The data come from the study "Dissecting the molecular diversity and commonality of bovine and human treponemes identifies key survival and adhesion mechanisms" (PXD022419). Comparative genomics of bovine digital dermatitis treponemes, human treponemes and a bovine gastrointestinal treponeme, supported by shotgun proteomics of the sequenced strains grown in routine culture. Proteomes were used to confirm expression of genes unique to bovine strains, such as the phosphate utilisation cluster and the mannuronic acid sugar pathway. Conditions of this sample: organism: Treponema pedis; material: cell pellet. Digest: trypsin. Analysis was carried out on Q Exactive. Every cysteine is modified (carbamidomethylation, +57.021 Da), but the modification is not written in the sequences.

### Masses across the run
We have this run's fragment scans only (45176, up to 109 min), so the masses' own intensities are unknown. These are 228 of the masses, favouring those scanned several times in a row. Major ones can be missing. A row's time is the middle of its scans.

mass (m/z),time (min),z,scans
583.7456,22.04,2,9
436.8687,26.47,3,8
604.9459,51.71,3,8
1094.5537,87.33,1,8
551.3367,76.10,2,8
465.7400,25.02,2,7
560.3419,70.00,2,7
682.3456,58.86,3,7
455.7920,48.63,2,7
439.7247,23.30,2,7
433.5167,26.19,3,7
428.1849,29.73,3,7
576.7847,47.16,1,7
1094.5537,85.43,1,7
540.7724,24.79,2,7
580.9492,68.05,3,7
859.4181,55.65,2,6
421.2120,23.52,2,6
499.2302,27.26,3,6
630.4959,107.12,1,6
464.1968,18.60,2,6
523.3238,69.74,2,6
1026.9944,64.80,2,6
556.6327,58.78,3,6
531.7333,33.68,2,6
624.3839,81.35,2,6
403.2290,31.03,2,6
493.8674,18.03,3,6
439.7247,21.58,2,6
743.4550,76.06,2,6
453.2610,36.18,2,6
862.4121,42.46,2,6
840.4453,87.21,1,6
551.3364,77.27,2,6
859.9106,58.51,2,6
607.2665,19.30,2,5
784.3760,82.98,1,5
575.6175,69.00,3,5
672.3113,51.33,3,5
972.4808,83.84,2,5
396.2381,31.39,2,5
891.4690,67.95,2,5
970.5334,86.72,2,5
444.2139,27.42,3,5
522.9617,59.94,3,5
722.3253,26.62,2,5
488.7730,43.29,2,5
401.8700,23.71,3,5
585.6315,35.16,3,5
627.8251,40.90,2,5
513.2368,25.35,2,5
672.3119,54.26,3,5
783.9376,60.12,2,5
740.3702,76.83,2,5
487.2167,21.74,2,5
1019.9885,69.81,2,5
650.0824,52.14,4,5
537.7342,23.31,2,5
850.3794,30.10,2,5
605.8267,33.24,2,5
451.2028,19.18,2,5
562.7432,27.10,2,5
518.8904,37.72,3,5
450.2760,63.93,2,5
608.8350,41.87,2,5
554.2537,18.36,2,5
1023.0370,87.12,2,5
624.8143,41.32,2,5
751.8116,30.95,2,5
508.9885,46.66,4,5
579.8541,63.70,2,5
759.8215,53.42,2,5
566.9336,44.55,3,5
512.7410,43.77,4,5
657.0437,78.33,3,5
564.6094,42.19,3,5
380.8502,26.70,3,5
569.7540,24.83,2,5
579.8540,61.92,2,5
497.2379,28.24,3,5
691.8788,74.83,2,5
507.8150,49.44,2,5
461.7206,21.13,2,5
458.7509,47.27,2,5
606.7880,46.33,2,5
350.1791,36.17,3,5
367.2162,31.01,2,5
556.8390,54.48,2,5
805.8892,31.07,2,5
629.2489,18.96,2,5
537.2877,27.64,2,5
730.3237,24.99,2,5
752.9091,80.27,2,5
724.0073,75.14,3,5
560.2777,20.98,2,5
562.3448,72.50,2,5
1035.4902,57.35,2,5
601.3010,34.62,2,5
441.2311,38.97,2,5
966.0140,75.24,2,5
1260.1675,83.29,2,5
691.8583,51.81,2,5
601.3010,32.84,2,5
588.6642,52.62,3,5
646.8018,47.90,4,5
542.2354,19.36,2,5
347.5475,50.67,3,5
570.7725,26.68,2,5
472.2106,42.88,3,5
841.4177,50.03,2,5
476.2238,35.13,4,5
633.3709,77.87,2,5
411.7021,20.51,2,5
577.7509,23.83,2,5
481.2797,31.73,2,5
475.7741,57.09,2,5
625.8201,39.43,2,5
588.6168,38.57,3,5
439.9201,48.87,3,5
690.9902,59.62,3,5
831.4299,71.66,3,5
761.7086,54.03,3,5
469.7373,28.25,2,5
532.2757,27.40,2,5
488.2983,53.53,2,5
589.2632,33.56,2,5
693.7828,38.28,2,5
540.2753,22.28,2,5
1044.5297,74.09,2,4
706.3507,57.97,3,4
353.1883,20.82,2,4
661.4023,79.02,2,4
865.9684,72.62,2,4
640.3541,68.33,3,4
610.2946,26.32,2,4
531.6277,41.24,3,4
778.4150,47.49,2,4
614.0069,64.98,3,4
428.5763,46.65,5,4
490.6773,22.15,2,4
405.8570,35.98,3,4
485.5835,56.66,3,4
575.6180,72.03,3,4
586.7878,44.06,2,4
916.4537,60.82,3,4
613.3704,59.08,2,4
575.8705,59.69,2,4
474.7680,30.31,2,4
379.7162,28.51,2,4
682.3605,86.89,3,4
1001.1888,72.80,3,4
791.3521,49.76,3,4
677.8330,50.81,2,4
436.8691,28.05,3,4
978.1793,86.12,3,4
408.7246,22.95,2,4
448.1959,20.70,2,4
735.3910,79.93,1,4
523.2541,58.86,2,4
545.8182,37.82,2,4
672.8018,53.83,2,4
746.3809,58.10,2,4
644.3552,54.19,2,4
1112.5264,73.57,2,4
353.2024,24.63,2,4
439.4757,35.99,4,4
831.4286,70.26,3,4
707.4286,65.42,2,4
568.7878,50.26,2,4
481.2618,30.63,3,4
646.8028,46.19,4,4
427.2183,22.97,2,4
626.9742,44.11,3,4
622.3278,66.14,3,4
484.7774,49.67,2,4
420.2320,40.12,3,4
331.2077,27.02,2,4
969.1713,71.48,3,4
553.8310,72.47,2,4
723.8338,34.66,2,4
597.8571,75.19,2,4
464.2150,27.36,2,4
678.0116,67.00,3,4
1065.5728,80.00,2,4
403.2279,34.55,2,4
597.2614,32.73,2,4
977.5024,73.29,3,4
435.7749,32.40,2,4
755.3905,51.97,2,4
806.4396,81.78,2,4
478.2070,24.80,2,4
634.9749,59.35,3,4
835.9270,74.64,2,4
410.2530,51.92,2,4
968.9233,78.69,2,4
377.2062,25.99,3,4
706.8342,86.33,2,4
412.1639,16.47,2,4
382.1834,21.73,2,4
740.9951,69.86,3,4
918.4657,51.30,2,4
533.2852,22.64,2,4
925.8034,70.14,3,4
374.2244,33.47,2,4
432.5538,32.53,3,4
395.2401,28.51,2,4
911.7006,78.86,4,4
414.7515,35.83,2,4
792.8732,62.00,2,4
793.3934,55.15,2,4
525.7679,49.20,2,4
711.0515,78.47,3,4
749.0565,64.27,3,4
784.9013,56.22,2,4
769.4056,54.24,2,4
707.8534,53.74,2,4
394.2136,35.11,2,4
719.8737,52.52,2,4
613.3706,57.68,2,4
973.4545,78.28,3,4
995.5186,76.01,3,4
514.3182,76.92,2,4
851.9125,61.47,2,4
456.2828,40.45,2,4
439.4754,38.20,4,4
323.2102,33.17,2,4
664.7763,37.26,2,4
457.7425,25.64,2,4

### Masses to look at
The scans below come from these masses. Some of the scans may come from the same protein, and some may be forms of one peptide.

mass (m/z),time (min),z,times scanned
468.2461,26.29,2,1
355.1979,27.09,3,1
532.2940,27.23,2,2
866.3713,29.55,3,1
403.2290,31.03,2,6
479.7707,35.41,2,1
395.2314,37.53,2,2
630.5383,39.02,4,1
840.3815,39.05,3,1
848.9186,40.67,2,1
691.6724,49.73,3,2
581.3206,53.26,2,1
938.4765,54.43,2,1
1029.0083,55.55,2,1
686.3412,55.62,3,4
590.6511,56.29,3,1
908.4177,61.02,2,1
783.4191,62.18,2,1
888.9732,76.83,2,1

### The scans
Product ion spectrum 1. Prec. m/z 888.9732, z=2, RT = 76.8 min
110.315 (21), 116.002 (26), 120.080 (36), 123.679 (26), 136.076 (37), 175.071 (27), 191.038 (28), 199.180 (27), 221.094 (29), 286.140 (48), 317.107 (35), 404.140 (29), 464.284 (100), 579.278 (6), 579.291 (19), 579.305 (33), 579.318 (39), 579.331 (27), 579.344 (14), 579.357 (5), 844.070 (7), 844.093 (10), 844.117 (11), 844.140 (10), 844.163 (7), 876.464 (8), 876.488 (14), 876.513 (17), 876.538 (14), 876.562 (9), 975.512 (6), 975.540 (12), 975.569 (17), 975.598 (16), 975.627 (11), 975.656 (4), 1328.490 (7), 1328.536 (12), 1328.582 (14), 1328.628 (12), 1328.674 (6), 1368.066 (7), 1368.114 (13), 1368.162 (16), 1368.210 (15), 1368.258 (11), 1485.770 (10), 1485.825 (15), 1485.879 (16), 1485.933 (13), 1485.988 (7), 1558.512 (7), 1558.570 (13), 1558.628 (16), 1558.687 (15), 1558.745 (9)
Peaks accounted for:
- 464.284: y4
- 286.140: GDL internal
- 579.318: y5
- 120.080: immonium F
- 317.107: SGGD internal
- 404.140: b5
- 175.071: b2
- 876.513: y8
Best candidate: SSGGDLGEVVALLN[Deamidated]GLFK 80%; or something unlisted 20%
Source protein: Uncharacterized protein (TPE_0975, S6A3D8, Treponema pedis), if the peptide is right

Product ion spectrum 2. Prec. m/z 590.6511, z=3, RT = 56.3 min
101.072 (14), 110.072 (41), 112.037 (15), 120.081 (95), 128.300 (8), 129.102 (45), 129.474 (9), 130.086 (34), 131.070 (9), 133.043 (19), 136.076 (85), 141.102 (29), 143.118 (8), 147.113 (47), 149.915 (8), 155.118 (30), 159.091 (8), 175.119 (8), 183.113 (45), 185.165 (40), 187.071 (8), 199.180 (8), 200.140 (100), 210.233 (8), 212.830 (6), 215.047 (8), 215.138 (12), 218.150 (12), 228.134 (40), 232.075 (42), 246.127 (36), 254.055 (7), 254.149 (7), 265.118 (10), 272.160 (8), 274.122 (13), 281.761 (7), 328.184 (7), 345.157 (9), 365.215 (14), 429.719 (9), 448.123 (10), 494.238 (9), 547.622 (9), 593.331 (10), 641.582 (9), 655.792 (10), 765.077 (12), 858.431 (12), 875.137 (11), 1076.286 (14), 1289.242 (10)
Peaks accounted for:
- 200.140: a2
- 120.081: immonium F
- 147.113: y1
- 183.113: y3++
- 129.102: y1-H2O
- 232.075: AC internal
- 110.072: immonium H
- 228.134: b2
- 246.127: CI-CO internal
- 130.086: y1-NH3
- 133.043: immonium C(cam)
- 101.072: immonium Q
- 365.215: y3
- 274.122: CI internal
- 218.150: y2
- 593.331: y5
- 494.238: HQID internal
- 345.157: LAC internal
Best candidate: NLACIINLHQIDFAK 85%; or something unlisted 15%
Source protein: Phosphonate ABC transporter ATP-binding protein (TPE_1500, S5ZUW0, Treponema pedis)

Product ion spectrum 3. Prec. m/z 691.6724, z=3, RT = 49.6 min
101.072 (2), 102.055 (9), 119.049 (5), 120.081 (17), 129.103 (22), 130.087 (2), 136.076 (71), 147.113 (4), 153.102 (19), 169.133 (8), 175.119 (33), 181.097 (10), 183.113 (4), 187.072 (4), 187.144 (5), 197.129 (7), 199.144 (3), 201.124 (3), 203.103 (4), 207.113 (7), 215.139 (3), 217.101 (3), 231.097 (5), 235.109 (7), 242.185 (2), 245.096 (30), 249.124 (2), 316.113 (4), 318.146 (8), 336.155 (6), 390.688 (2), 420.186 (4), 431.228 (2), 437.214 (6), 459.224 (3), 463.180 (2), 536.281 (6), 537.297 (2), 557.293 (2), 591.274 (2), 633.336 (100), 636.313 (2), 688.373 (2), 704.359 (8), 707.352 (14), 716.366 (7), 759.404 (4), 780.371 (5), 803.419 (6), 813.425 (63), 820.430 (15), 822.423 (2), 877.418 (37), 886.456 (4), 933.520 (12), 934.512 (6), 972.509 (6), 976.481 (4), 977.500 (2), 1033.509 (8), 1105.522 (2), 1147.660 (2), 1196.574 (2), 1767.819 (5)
Peaks accounted for:
- 633.336: y5
- 136.076: immonium Y
- 813.425: y7-CH4SO
- 877.418: y7
- 175.119: y1
- 245.096: PM[Oxidation] internal
- 120.081: immonium F
- 102.055: immonium E
- 169.133: PV-CO internal
- 704.359: b6
- 1033.509: b9
- 716.366: y6-CH4SO
- 197.129: PV internal
- 437.214: y3
- 803.419: b7
- 536.281: y4
- 231.097: TE internal
- 1767.819: y15-CH4SO
- 780.371: y6
- 420.186: y3-NH3
- 316.113: GEE internal
- 183.113: VT-H2O internal
- 187.072: GE internal
- 976.481: y8-CH4SO
- 886.456: b8-H2O
- 203.103: TE-CO internal
- 459.224: PVFD internal
- 201.124: VT internal
- 217.101: PM[Oxidation]-CO internal
- 463.180: GEEF internal
- 1105.522: y9-CH4SO
- 390.688: y6++
- 557.293: b5
- 242.185: b2
- 1196.574: b10
Best candidate: IKGEEFVTEYPM[Oxidation]PVFDR 99%
Source protein: Glycine reductase complex selenoprotein GrdB2 (TPE_2133, S5ZPS2, Treponema pedis)
Probably co-isolated: YATILLAQTTMR, 2+, precursor 691.38. Ions: b2 235.109, b3 336.155, y5 636.313, y6 707.352, y7 820.430, y8 933.520

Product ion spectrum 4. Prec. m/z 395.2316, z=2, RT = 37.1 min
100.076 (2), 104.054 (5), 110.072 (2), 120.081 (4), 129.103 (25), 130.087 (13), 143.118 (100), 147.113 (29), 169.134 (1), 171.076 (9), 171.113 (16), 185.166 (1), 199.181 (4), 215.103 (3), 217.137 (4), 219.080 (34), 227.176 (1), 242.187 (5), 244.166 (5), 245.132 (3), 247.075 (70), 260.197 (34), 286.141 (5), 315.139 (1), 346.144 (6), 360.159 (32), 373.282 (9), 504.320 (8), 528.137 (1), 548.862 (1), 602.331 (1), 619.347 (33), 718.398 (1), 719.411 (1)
Peaks accounted for:
- 143.118: a2
- 247.075: DM internal
- 260.197: y2
- 219.080: DM-CO internal
- 619.347: y5
- 360.159: DML internal
- 147.113: y1
- 129.103: y1-H2O
- 171.113: b2
- 130.087: y1-NH3
- 373.282: y3
- 504.320: y4
- 346.144: VDM internal
- 104.054: immonium M
- 286.141: b3
- 242.187: y2-H2O
- 199.181: LL-CO internal
- 217.137: ML-CO internal
- 245.132: ML internal
- 215.103: VD internal
- 227.176: LL internal
Best candidate: AVDMLLK 98%
Source protein: Glycine reductase complex selenoprotein GrdB2 (TPE_2133, S5ZPS2, Treponema pedis)

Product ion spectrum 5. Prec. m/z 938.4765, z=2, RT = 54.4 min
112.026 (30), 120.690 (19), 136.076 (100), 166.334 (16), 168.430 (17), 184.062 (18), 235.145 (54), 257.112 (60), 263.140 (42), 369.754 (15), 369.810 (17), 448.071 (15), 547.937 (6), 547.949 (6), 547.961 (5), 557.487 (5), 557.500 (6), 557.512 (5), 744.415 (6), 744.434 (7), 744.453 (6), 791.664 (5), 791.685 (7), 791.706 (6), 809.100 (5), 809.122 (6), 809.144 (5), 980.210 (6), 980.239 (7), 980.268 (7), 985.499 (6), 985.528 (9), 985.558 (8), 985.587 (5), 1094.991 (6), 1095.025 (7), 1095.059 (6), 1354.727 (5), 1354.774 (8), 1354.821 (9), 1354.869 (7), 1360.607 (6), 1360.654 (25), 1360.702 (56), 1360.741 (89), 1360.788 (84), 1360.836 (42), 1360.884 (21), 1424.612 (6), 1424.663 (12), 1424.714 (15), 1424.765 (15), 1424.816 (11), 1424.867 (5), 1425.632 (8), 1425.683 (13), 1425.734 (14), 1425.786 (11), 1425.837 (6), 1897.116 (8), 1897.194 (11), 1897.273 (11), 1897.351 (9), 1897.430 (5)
Peaks accounted for: no ion series assigned
Best candidate: unidentified

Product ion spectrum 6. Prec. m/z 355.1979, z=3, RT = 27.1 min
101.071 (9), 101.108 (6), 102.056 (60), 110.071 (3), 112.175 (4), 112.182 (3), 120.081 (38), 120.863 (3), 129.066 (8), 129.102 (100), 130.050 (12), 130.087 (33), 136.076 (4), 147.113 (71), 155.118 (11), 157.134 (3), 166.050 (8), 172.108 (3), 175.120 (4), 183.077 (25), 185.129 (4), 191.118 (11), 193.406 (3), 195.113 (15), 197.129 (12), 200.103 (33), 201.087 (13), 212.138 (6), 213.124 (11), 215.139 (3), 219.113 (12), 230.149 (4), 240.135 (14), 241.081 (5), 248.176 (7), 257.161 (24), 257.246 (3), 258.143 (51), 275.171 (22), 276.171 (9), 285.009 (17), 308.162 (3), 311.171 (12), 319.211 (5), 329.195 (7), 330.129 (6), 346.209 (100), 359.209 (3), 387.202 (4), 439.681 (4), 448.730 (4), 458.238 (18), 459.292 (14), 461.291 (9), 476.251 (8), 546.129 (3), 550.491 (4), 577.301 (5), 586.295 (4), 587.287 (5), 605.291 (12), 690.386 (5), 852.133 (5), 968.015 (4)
Peaks accounted for:
- 346.209: y3
- 129.102: y1-H2O
- 147.113: y1
- 102.056: immonium E
- 258.143: y2-NH3
- 120.081: immonium F
- 130.087: y1-NH3
- 200.103: AQ internal
- 183.077: AE-H2O internal
- 257.161: y2-H2O
- 275.171: y2
- 458.238: b4-H2O
- 459.292: y4
- 201.087: AE internal
- 605.291: b5
- 219.113: FA internal
- 191.118: FA-CO internal
- 276.171: b2
- 101.071: immonium Q
- 476.251: b4
- 329.195: b3-H2O
- 248.176: a2
- 101.108: a1
- 330.129: AEE internal
- 577.301: a5
- 587.287: b5-H2O
- 319.211: a3
- 230.149: y4++
- 185.129: IA internal
- 172.108: AQ-CO internal
- 157.134: IA-CO internal
Best candidate: KFAEEIAQK 99%
Source protein: Glycine reductase complex selenoprotein GrdB2 (TPE_2133, S5ZPS2, Treponema pedis)

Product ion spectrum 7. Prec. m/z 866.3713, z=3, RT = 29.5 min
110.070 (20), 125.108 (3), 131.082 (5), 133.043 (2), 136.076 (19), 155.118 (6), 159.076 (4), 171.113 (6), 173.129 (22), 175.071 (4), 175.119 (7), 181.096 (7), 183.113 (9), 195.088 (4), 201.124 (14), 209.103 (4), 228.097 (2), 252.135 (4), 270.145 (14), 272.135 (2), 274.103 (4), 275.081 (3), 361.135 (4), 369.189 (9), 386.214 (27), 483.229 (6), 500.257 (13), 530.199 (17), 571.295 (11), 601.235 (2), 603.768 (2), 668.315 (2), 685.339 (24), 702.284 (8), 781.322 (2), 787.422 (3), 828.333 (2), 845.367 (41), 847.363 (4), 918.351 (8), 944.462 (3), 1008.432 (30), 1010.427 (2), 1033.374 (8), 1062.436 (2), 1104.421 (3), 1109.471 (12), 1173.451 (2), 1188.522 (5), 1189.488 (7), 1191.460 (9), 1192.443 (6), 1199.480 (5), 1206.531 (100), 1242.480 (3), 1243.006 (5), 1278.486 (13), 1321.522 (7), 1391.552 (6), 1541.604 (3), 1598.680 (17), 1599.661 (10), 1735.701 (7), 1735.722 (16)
Peaks accounted for:
- 1206.531: y10
- 845.367: y7
- 1008.432: y8
- 386.214: y3
- 685.339: y6
- 173.129: a2
- 110.070: immonium H
- 136.076: immonium Y
- 1735.722: y15
- 201.124: b2
- 270.145: b3-H2O
- 500.257: y4
- 1109.471: y9
- 571.295: y5
- 183.113: b2-H2O
- 369.189: y3-NH3
- 175.119: y1
- 483.229: y4-NH3
- 131.082: SA-CO internal
- 1188.522: y10-H2O
- 175.071: SS internal
- 159.076: SA internal
- 361.135: SSAD internal
- 209.103: AH internal
- 274.103: SAD internal
- 195.088: HG internal
- 275.081: CN internal
- 828.333: y7-NH3
- 603.768: y10++
- 668.315: y6-NH3
- 272.135: y2-NH3
- 133.043: immonium C(cam)
- 1062.436: y19++
Best candidate: LSSADSETAHGGYDPTYCNANPNR 99%
Source protein: Glycine reductase complex selenoprotein GrdB2 (TPE_2133, S5ZPS2, Treponema pedis)

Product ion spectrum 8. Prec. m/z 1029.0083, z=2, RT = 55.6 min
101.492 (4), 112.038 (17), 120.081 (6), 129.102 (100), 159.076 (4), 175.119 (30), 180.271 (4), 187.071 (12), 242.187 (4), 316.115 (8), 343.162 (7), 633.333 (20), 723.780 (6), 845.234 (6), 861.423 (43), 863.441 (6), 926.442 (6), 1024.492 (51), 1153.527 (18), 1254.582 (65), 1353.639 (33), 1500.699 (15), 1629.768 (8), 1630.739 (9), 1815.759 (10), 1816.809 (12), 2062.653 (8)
Relative to scan 3, the neutral mass is about 15.99 Da lighter. Shared peaks include scan 3's b2, y1 and y5. Shifted by that mass: scan 3's y7 to 861.423.
Peaks accounted for:
- 1254.582: y10
- 1024.492: y8
- 861.423: y7
- 1353.639: y11
- 175.119: y1
- 633.333: y5
- 1153.527: y9
- 1500.699: y12
- 187.071: GE internal
- 1629.768: y13
- 316.115: GEE internal
- 120.081: immonium F
- 159.076: GE-CO internal
- 242.187: b2
Best candidate: IKGEEFVTEYPMPVFDR 98%
Source protein: Glycine reductase complex selenoprotein GrdB2 (TPE_2133, S5ZPS2, Treponema pedis)

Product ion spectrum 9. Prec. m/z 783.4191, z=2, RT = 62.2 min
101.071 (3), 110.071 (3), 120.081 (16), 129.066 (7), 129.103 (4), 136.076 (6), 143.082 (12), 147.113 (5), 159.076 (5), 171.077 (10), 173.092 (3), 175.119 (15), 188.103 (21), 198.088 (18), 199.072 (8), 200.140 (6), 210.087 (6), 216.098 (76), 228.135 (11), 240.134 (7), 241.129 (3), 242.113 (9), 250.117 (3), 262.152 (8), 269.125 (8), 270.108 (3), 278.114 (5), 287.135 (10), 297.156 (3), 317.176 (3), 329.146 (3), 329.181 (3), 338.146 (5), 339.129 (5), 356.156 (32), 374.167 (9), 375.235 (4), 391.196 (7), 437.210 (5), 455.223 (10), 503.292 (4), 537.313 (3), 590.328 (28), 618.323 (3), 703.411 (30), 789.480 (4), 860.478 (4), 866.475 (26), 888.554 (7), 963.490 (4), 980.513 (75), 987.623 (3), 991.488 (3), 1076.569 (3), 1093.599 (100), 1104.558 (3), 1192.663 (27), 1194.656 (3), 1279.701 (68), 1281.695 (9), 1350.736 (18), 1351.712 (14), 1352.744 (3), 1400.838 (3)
Peaks accounted for:
- 1093.599: y9
- 216.098: b2
- 980.513: y8
- 1279.701: y11
- 356.156: b4-H2O
- 703.411: y6
- 590.328: y5
- 1192.663: y10
- 866.475: y7
- 188.103: a2
- 198.088: b2-H2O
- 1350.736: y12
- 175.119: y1
- 228.135: LN internal
- 455.223: b5-H2O
- 287.135: b3
- 374.167: b4
- 199.072: b2-NH3
- 269.125: b3-H2O
- 262.152: y2
- 391.196: LNY internal
- 136.076: immonium Y
- 200.140: LN-CO internal
- 278.114: NY internal
- 159.076: AS internal
- 503.292: y4
- 375.235: y3
- 963.490: y8-NH3
- 173.092: TA internal
- 329.181: LSQ internal
- 1076.569: y9-NH3
- 250.117: NY-CO internal
- 270.108: b3-NH3
- 101.071: immonium Q
Best candidate: NTASVLNYLSQLSR 99%
Source protein: Uncharacterized protein (TPE_0975, S6A3D8, Treponema pedis)

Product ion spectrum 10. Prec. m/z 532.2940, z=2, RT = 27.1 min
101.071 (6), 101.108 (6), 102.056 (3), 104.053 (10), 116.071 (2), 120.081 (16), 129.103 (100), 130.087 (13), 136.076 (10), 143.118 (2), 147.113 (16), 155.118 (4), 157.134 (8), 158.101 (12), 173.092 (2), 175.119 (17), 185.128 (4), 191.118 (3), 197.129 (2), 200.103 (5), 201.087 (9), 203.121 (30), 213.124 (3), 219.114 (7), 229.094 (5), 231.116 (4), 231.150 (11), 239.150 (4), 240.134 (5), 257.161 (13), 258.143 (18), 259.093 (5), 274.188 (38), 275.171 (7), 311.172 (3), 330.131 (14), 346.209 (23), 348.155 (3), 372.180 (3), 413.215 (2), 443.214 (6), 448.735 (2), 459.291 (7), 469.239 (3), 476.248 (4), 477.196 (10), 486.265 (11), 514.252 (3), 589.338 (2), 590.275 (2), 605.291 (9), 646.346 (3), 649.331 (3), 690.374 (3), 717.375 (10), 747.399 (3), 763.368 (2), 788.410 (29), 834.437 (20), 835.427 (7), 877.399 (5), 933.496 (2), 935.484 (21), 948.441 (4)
The same neutral mass as scan 6, in a different charge state and at about the same time. Shared peaks include that scan's b4, b5, y1, y2, y3 and y4.
Peaks accounted for:
- 129.103: y1-H2O
- 788.410: y7
- 346.209: y3
- 935.484: y8
- 258.143: y2-NH3
- 147.113: y1
- 120.081: immonium F
- 330.131: AEE internal
- 257.161: y2-H2O
- 130.087: y1-NH3
- 717.375: y6
- 477.196: FAEE internal
- 605.291: b5
- 459.291: y4
- 275.171: y2
- 101.071: immonium Q
- 443.214: AEEI internal
- 101.108: a1
- 476.248: b4
- 348.155: FAE internal
- 102.056: immonium E
Best candidate: KFAEEIAQK 99%
Source protein: Glycine reductase complex selenoprotein GrdB2 (TPE_2133, S5ZPS2, Treponema pedis)

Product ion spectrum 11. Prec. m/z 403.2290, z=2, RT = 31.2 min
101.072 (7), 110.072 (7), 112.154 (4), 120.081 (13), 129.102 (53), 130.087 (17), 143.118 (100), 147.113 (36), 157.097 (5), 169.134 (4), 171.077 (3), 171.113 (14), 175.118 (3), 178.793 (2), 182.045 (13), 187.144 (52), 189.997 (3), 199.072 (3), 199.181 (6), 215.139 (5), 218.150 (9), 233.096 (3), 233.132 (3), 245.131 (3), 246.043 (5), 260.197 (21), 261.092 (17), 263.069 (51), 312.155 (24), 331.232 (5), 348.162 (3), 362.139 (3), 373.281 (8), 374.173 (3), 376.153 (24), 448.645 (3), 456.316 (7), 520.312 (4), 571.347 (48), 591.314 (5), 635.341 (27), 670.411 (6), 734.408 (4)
Against scan 4, this peptide measures about 15.99 Da heavier. Recurring here: that scan's b2, y1, y2 and y3. Shifted by that mass: that scan's y4 to 520.312, y5 to 635.341.
Peaks accounted for:
- 143.118: a2
- 129.102: y1-H2O
- 571.347: y5-CH4SO
- 147.113: y1
- 635.341: y5
- 376.153: DM[Oxidation]L internal
- 260.197: y2
- 130.087: y1-NH3
- 171.113: b2
- 373.281: y3
- 456.316: y4-CH4SO
- 670.411: y6-CH4SO
- 734.408: y6
- 520.312: y4
- 362.139: VDM[Oxidation] internal
Best candidate: AVDM[Oxidation]LLK 98%
Source protein: Glycine reductase complex selenoprotein GrdB2 (TPE_2133, S5ZPS2, Treponema pedis)

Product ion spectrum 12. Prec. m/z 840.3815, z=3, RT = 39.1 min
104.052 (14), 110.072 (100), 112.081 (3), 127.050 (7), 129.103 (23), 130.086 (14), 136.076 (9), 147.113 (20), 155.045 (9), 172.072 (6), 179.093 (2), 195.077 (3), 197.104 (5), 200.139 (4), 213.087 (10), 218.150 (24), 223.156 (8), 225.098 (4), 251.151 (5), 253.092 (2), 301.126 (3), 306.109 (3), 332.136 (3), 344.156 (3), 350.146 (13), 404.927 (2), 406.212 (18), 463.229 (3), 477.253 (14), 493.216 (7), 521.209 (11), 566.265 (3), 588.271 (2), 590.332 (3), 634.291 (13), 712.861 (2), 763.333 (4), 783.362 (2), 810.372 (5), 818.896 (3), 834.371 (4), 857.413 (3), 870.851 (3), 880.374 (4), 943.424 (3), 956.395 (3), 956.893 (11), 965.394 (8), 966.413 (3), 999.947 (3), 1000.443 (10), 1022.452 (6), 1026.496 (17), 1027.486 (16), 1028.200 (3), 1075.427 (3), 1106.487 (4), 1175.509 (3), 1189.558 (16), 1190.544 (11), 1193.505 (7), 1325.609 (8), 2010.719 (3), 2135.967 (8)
Peaks accounted for:
- 110.072: immonium H
- 218.150: y2
- 129.103: y1-H2O
- 147.113: y1
- 406.212: y4
- 1026.496: y10
- 1189.558: y11
- 130.086: y1-NH3
- 104.052: immonium M
- 477.253: y5
- 634.291: b6
- 350.146: PDH internal
- 521.209: b5
- 956.893: b18-NH3++
- 213.087: PD internal
- 136.076: immonium Y
- 155.045: b2-NH3
- 2135.967: y20
- 223.156: HI-CO internal
- 965.394: b18++
- 1193.505: b12
- 493.216: a5
- 172.072: b2
- 197.104: SH-CO internal
- 251.151: HI internal
- 225.098: SH internal
- 200.139: y2-H2O
- 834.371: b8
- 763.333: b7
- 1106.487: b11
- 956.395: b18-H2O++
- 463.229: PDHI internal
- 943.424: y18++
- 1175.509: b12-H2O
- 590.332: y6
- 344.156: ASNA internal
- 999.947: y19++
- 783.362: y22+++
- 253.092: DH internal
Best candidate: GNPDHIEASNASHYGEYSIAGMAK 99%
Source protein: Glycine reductase complex selenoprotein GrdB2 (TPE_2133, S5ZPS2, Treponema pedis)

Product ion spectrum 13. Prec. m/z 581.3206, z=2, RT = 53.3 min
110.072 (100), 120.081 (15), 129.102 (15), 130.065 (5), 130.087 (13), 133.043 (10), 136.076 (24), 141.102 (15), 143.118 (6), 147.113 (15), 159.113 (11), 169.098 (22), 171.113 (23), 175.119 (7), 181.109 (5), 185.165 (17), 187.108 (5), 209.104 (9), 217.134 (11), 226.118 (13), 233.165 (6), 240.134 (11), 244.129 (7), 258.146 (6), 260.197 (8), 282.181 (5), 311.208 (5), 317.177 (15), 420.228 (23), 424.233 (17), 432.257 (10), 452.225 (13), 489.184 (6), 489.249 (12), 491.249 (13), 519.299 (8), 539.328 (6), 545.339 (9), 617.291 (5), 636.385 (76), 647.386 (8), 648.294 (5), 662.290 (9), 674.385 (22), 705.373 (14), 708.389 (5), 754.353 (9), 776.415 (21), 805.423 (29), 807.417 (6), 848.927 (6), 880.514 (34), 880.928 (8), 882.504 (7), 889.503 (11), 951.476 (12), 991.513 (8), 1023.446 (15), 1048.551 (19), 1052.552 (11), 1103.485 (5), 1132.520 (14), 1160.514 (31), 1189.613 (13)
Peaks accounted for:
- 805.423: y7
- 171.113: b2
- 674.385: y6
- 1048.551: y10
- 240.134: b3-H2O
- 432.257: y4
- 545.339: y5
- 991.513: y9
- 175.119: y1
- 258.146: b3
- 143.118: a2
- 617.291: b6
Best candidate: IGSVMEILGSR 99%
Source protein: DUF4469 domain-containing protein (TPE_1290, S5ZUB4, Treponema pedis)

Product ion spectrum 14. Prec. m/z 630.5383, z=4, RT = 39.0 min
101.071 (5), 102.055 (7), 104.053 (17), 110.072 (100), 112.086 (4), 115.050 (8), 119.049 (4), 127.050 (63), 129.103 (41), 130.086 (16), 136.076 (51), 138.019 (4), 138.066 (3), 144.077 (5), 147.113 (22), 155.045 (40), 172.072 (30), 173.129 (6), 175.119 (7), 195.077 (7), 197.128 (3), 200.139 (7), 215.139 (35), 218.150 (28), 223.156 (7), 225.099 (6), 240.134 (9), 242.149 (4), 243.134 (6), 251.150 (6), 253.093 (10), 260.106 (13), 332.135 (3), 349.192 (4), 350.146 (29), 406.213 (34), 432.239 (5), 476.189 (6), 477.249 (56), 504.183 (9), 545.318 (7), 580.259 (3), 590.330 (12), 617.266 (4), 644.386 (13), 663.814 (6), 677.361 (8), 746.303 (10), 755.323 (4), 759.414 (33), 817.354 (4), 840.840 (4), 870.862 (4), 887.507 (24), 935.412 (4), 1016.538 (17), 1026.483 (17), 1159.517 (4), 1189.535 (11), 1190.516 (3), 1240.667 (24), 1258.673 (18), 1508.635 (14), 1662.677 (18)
The same neutral mass as scan 12, in a different charge state and at about the same time. The peaks in common include that scan's b2, y1, y2, y4, y5, y6, y10 and y11.
Peaks accounted for:
- 110.072: immonium H
- 477.249: y5
- 136.076: immonium Y
- 129.103: y1-H2O
- 155.045: b2-NH3
- 406.213: y4
- 172.072: b2
- 350.146: PDH internal
- 218.150: y2
- 147.113: y1
- 1662.677: b16-NH3
- 1026.483: y10
- 104.053: immonium M
- 130.086: y1-NH3
- 260.106: AGM internal
- 590.330: y6
- 1189.535: y11
- 746.303: b7-NH3
- 253.093: DH internal
- 504.183: b5-NH3
- 677.361: y7
- 223.156: HI-CO internal
- 102.055: immonium E
- 200.139: y2-H2O
- 225.099: SH internal
- 251.150: HI internal
- 663.814: y12++
- 144.077: a2
- 242.149: IAG internal
- 349.192: y3
- 617.266: b6-NH3
- 817.354: b8-NH3
Best candidate: GNPDHIEASNASHYGEYSIAGMAK 90%
Source protein: Glycine reductase complex selenoprotein GrdB2 (TPE_2133, S5ZPS2, Treponema pedis)
Probably co-isolated: EIEKDVIAWR, 2+, precursor 629.84. Ions: y1 175.119, b2 243.134, y3 432.239, y4 545.318, y5 644.386, y6 759.414, y7 887.507

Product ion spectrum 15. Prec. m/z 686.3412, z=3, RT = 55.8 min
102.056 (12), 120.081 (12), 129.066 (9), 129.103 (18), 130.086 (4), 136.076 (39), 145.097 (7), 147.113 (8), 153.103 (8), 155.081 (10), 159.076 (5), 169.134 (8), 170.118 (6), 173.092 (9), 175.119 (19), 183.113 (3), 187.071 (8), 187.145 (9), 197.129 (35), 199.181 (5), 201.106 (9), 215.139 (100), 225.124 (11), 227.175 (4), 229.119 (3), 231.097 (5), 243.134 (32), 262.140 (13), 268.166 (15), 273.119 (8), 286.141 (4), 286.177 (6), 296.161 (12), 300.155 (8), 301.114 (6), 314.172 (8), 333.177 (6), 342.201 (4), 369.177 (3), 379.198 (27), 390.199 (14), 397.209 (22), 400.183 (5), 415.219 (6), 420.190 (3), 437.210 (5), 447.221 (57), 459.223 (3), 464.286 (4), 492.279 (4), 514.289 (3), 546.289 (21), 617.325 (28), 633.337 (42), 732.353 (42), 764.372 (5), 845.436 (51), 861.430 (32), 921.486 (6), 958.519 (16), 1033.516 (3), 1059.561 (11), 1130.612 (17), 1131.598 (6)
Same neutral mass as scan 8, at another charge and at about the same time. The peaks in common include scan 8's y1, y5 and y7.
Peaks accounted for:
- 633.337: y5
- 136.076: immonium Y
- 861.430: y7
- 175.119: y1
- 120.081: immonium F
- 102.056: immonium E
- 273.119: y2-NH3
- 437.210: y3
- 764.372: y6
- 420.190: y3-NH3
- 1033.516: b9
Best candidate: IKGEEFVTEYPMPVFDR 90%
Source protein: Glycine reductase complex selenoprotein GrdB2 (TPE_2133, S5ZPS2, Treponema pedis)
Probably co-isolated: EIATLLDAVGGADK, 2+, precursor 686.87. Ions: y1 147.113, b2 243.134, y2 262.140, b3 314.172, y3 333.177, y4 390.199, b4 415.219, y5 447.221, y6 546.289, y7 617.325, y8 732.353, y9 845.436, y10 958.519, y11 1059.561

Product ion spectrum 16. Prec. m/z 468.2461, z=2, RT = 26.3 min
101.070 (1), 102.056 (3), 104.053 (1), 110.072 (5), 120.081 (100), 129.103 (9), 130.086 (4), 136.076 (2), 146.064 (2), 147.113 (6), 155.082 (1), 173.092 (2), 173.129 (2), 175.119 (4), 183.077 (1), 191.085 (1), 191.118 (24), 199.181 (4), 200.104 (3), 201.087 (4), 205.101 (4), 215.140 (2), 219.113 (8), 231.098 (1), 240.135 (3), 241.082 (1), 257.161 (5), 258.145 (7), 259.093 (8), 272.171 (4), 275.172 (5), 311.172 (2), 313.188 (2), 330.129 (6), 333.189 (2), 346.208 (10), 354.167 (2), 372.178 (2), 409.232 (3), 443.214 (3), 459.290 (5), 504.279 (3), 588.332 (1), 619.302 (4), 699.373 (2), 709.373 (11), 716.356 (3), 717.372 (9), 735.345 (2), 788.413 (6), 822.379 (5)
Relative to scan 6, the neutral mass is about 128.09 Da lighter. Recurring here: scan 6's y1, y2, y3 and y4.
Peaks accounted for:
- 120.081: immonium F
- 191.118: a2
- 346.208: y3
- 129.103: y1-H2O
- 717.372: y6
- 219.113: b2
- 259.093: EE internal
- 258.145: y2-NH3
- 330.129: AEE internal
- 788.413: y7
- 147.113: y1
- 275.172: y2
- 459.290: y4
- 257.161: y2-H2O
- 130.086: y1-NH3
- 201.087: AE internal
- 443.214: AEEI internal
- 200.104: AQ internal
- 102.056: immonium E
- 354.167: EEI-H2O internal
- 372.178: EEI internal
- 173.092: AE-CO internal
- 699.373: y6-H2O
- 313.188: IAQ internal
- 588.332: y5
- 241.082: EE-H2O internal
- 183.077: AE-H2O internal
- 231.098: EE-CO internal
- 101.070: immonium Q
Best candidate: FAEEIAQK 99%
Source protein: Glycine reductase complex selenoprotein GrdB2 (TPE_2133, S5ZPS2, Treponema pedis)

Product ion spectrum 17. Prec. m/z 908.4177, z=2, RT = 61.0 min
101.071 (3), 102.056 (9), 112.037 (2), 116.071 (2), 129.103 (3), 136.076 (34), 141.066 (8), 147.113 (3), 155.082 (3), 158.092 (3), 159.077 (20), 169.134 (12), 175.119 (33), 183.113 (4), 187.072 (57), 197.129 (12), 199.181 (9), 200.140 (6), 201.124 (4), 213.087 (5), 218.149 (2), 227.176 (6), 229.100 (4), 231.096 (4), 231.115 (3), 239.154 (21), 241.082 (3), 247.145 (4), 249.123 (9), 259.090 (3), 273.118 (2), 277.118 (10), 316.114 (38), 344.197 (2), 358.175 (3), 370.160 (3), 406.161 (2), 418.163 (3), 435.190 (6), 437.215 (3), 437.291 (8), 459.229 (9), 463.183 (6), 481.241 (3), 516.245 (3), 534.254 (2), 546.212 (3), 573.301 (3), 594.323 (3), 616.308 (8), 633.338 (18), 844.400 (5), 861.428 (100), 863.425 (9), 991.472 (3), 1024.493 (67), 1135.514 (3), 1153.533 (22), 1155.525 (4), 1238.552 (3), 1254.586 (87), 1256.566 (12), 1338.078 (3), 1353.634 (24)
Relative to scan 15, the neutral mass is about 241.18 Da lighter. The peaks in common include scan 15's y1, y3, y5 and y7.
Peaks accounted for:
- 861.428: y7
- 1254.586: y10
- 1024.493: y8
- 187.072: b2
- 316.114: b3
- 136.076: immonium Y
- 175.119: y1
- 1153.533: y9
- 159.077: a2
- 633.338: y5
- 169.134: PV-CO internal
- 197.129: PV internal
- 277.118: EF internal
- 249.123: EF-CO internal
- 102.056: immonium E
- 616.308: y5-NH3
- 463.183: b4
- 435.190: a4
- 844.400: y7-NH3
- 213.087: TE-H2O internal
- 231.096: TE internal
- 201.124: VT internal
- 247.145: FV internal
- 229.100: PM internal
- 183.113: VT-H2O internal
- 437.215: y3
- 241.082: EE-H2O internal
- 259.090: EE internal
- 158.092: y1-NH3
- 273.118: y2-NH3
- 344.197: PVF internal
- 406.161: EEF internal
Best candidate: GEEFVTEYPMPVFDR 99%
Source protein: Glycine reductase complex selenoprotein GrdB2 (TPE_2133, S5ZPS2, Treponema pedis)

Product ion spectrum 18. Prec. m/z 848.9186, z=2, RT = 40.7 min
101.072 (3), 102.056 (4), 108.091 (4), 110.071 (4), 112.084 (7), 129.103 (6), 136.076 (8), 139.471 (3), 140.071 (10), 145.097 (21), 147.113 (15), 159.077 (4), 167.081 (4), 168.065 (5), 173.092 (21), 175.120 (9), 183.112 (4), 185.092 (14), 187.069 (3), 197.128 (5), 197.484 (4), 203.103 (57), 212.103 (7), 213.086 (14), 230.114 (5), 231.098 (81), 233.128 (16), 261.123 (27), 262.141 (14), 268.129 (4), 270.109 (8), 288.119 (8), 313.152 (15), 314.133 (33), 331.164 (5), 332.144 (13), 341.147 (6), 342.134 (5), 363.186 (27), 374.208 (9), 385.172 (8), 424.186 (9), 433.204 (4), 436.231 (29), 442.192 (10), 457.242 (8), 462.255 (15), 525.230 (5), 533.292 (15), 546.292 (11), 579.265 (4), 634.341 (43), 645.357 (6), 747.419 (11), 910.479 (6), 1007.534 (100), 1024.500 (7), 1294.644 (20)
Peaks accounted for:
- 1007.534: y9
- 231.098: b2
- 203.103: a2
- 634.341: y6
- 314.133: b3-H2O
- 261.123: PY internal
- 363.186: y3
- 173.092: TA internal
- 145.097: TA-CO internal
- 1294.644: y12
- 233.128: PY-CO internal
- 533.292: y5
- 462.255: y4
- 147.113: y1
- 213.086: b2-H2O
- 262.141: y2
- 332.144: b3
- 747.419: y7
- 546.292: PYITA internal
- 442.192: b5-H2O
- 374.208: PYI internal
- 270.109: GTE-H2O internal
- 288.119: GTE internal
- 385.172: b4-H2O
- 136.076: immonium Y
- 212.103: TAG-H2O internal
- 910.479: y8
- 129.103: y1-H2O
- 645.357: PYITAV internal
- 230.114: TAG internal
- 159.077: GT internal
- 102.056: immonium E
Best candidate: TETAGTEPYITAVTDK 99%
Source protein: DUF4469 domain-containing protein (TPE_1290, S5ZUB4, Treponema pedis)

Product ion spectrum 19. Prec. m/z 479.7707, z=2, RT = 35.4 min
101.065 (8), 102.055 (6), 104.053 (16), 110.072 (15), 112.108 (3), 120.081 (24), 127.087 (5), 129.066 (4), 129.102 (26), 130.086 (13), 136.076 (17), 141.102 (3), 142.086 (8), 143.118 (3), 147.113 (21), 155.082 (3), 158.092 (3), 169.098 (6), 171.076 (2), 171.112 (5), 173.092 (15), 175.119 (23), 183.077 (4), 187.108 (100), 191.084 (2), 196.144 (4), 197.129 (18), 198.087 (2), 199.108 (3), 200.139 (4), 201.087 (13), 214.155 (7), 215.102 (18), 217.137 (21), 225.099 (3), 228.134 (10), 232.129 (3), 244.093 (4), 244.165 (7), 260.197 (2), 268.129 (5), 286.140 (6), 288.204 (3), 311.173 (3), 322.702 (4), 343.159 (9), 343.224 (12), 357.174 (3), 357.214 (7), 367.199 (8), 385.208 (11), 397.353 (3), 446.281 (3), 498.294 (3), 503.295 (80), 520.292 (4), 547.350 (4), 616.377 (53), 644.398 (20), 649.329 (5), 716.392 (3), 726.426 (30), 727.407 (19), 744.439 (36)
Peaks accounted for:
- 187.108: a2
- 503.295: y5
- 616.377: y6
- 744.439: y7
- 726.426: y7-H2O
- 175.119: y1
- 727.407: y7-NH3
- 215.102: b2
- 228.134: VQ internal
- 343.159: b3
- 171.112: LG internal
- 200.139: VQ-CO internal
- 143.118: LG-CO internal
- 158.092: y1-NH3
- 288.204: y2
Best candidate: DVQLGGTLR 99%
Source protein: CTP synthase (pyrG, A0AA87NRH1, Treponema medium)

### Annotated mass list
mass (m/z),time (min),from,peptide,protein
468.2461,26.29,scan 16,FAEEIAQK,Glycine reductase complex selenoprotein GrdB2 (S5ZPS2)
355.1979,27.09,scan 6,KFAEEIAQK,Glycine reductase complex selenoprotein GrdB2 (S5ZPS2)
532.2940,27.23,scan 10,KFAEEIAQK,Glycine reductase complex selenoprotein GrdB2 (S5ZPS2)
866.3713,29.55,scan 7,LSSADSETAHGGYDPTYCNANPNR,Glycine reductase complex selenoprotein GrdB2 (S5ZPS2)
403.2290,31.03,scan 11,AVDM[Oxidation]LLK,Glycine reductase complex selenoprotein GrdB2 (S5ZPS2)
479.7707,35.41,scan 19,DVQLGGTLR,pyrG
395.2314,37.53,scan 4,AVDMLLK,Glycine reductase complex selenoprotein GrdB2 (S5ZPS2)
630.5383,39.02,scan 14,GNPDHIEASNASHYGEYSIAGMAK,Glycine reductase complex selenoprotein GrdB2 (S5ZPS2)
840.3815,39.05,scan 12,GNPDHIEASNASHYGEYSIAGMAK,Glycine reductase complex selenoprotein GrdB2 (S5ZPS2)
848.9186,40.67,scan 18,TETAGTEPYITAVTDK,DUF4469 domain-containing protein (S5ZUB4)
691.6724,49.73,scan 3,IKGEEFVTEYPM[Oxidation]PVFDR,Glycine reductase complex selenoprotein GrdB2 (S5ZPS2)
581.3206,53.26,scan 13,IGSVMEILGSR,DUF4469 domain-containing protein (S5ZUB4)
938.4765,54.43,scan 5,unknown,-
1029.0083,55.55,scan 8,IKGEEFVTEYPMPVFDR,Glycine reductase complex selenoprotein GrdB2 (S5ZPS2)
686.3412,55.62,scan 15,IKGEEFVTEYPMPVFDR,Glycine reductase complex selenoprotein GrdB2 (S5ZPS2)
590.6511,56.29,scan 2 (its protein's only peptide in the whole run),NLACIINLHQIDFAK,Phosphonate ABC transporter ATP-binding protein (S5ZUW0) (rests on one peptide)
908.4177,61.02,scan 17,GEEFVTEYPMPVFDR,Glycine reductase complex selenoprotein GrdB2 (S5ZPS2)
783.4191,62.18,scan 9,NTASVLNYLSQLSR,Uncharacterized protein (S6A3D8)
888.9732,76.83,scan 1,SSGGDLGEVVALLN[Deamidated]GLFK (uncertain),"Uncharacterized protein (S6A3D8), if the peptide is right"

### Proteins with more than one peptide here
- Scans 3, 4, 6, 7, 8, 10, 11, 12, 14, 15, 16 and 17: 7 peptides of Glycine reductase complex selenoprotein GrdB2 (TPE_2133, S5ZPS2, Treponema pedis). These scans cover residues 189-195, 197-213, 240-287 and 325-333 of its 347 residues.
- Scans 13 and 18: 2 peptides of DUF4469 domain-containing protein (TPE_1290, S5ZUB4, Treponema pedis). These scans cover residues 21-36 and 46-56 of its 135 residues.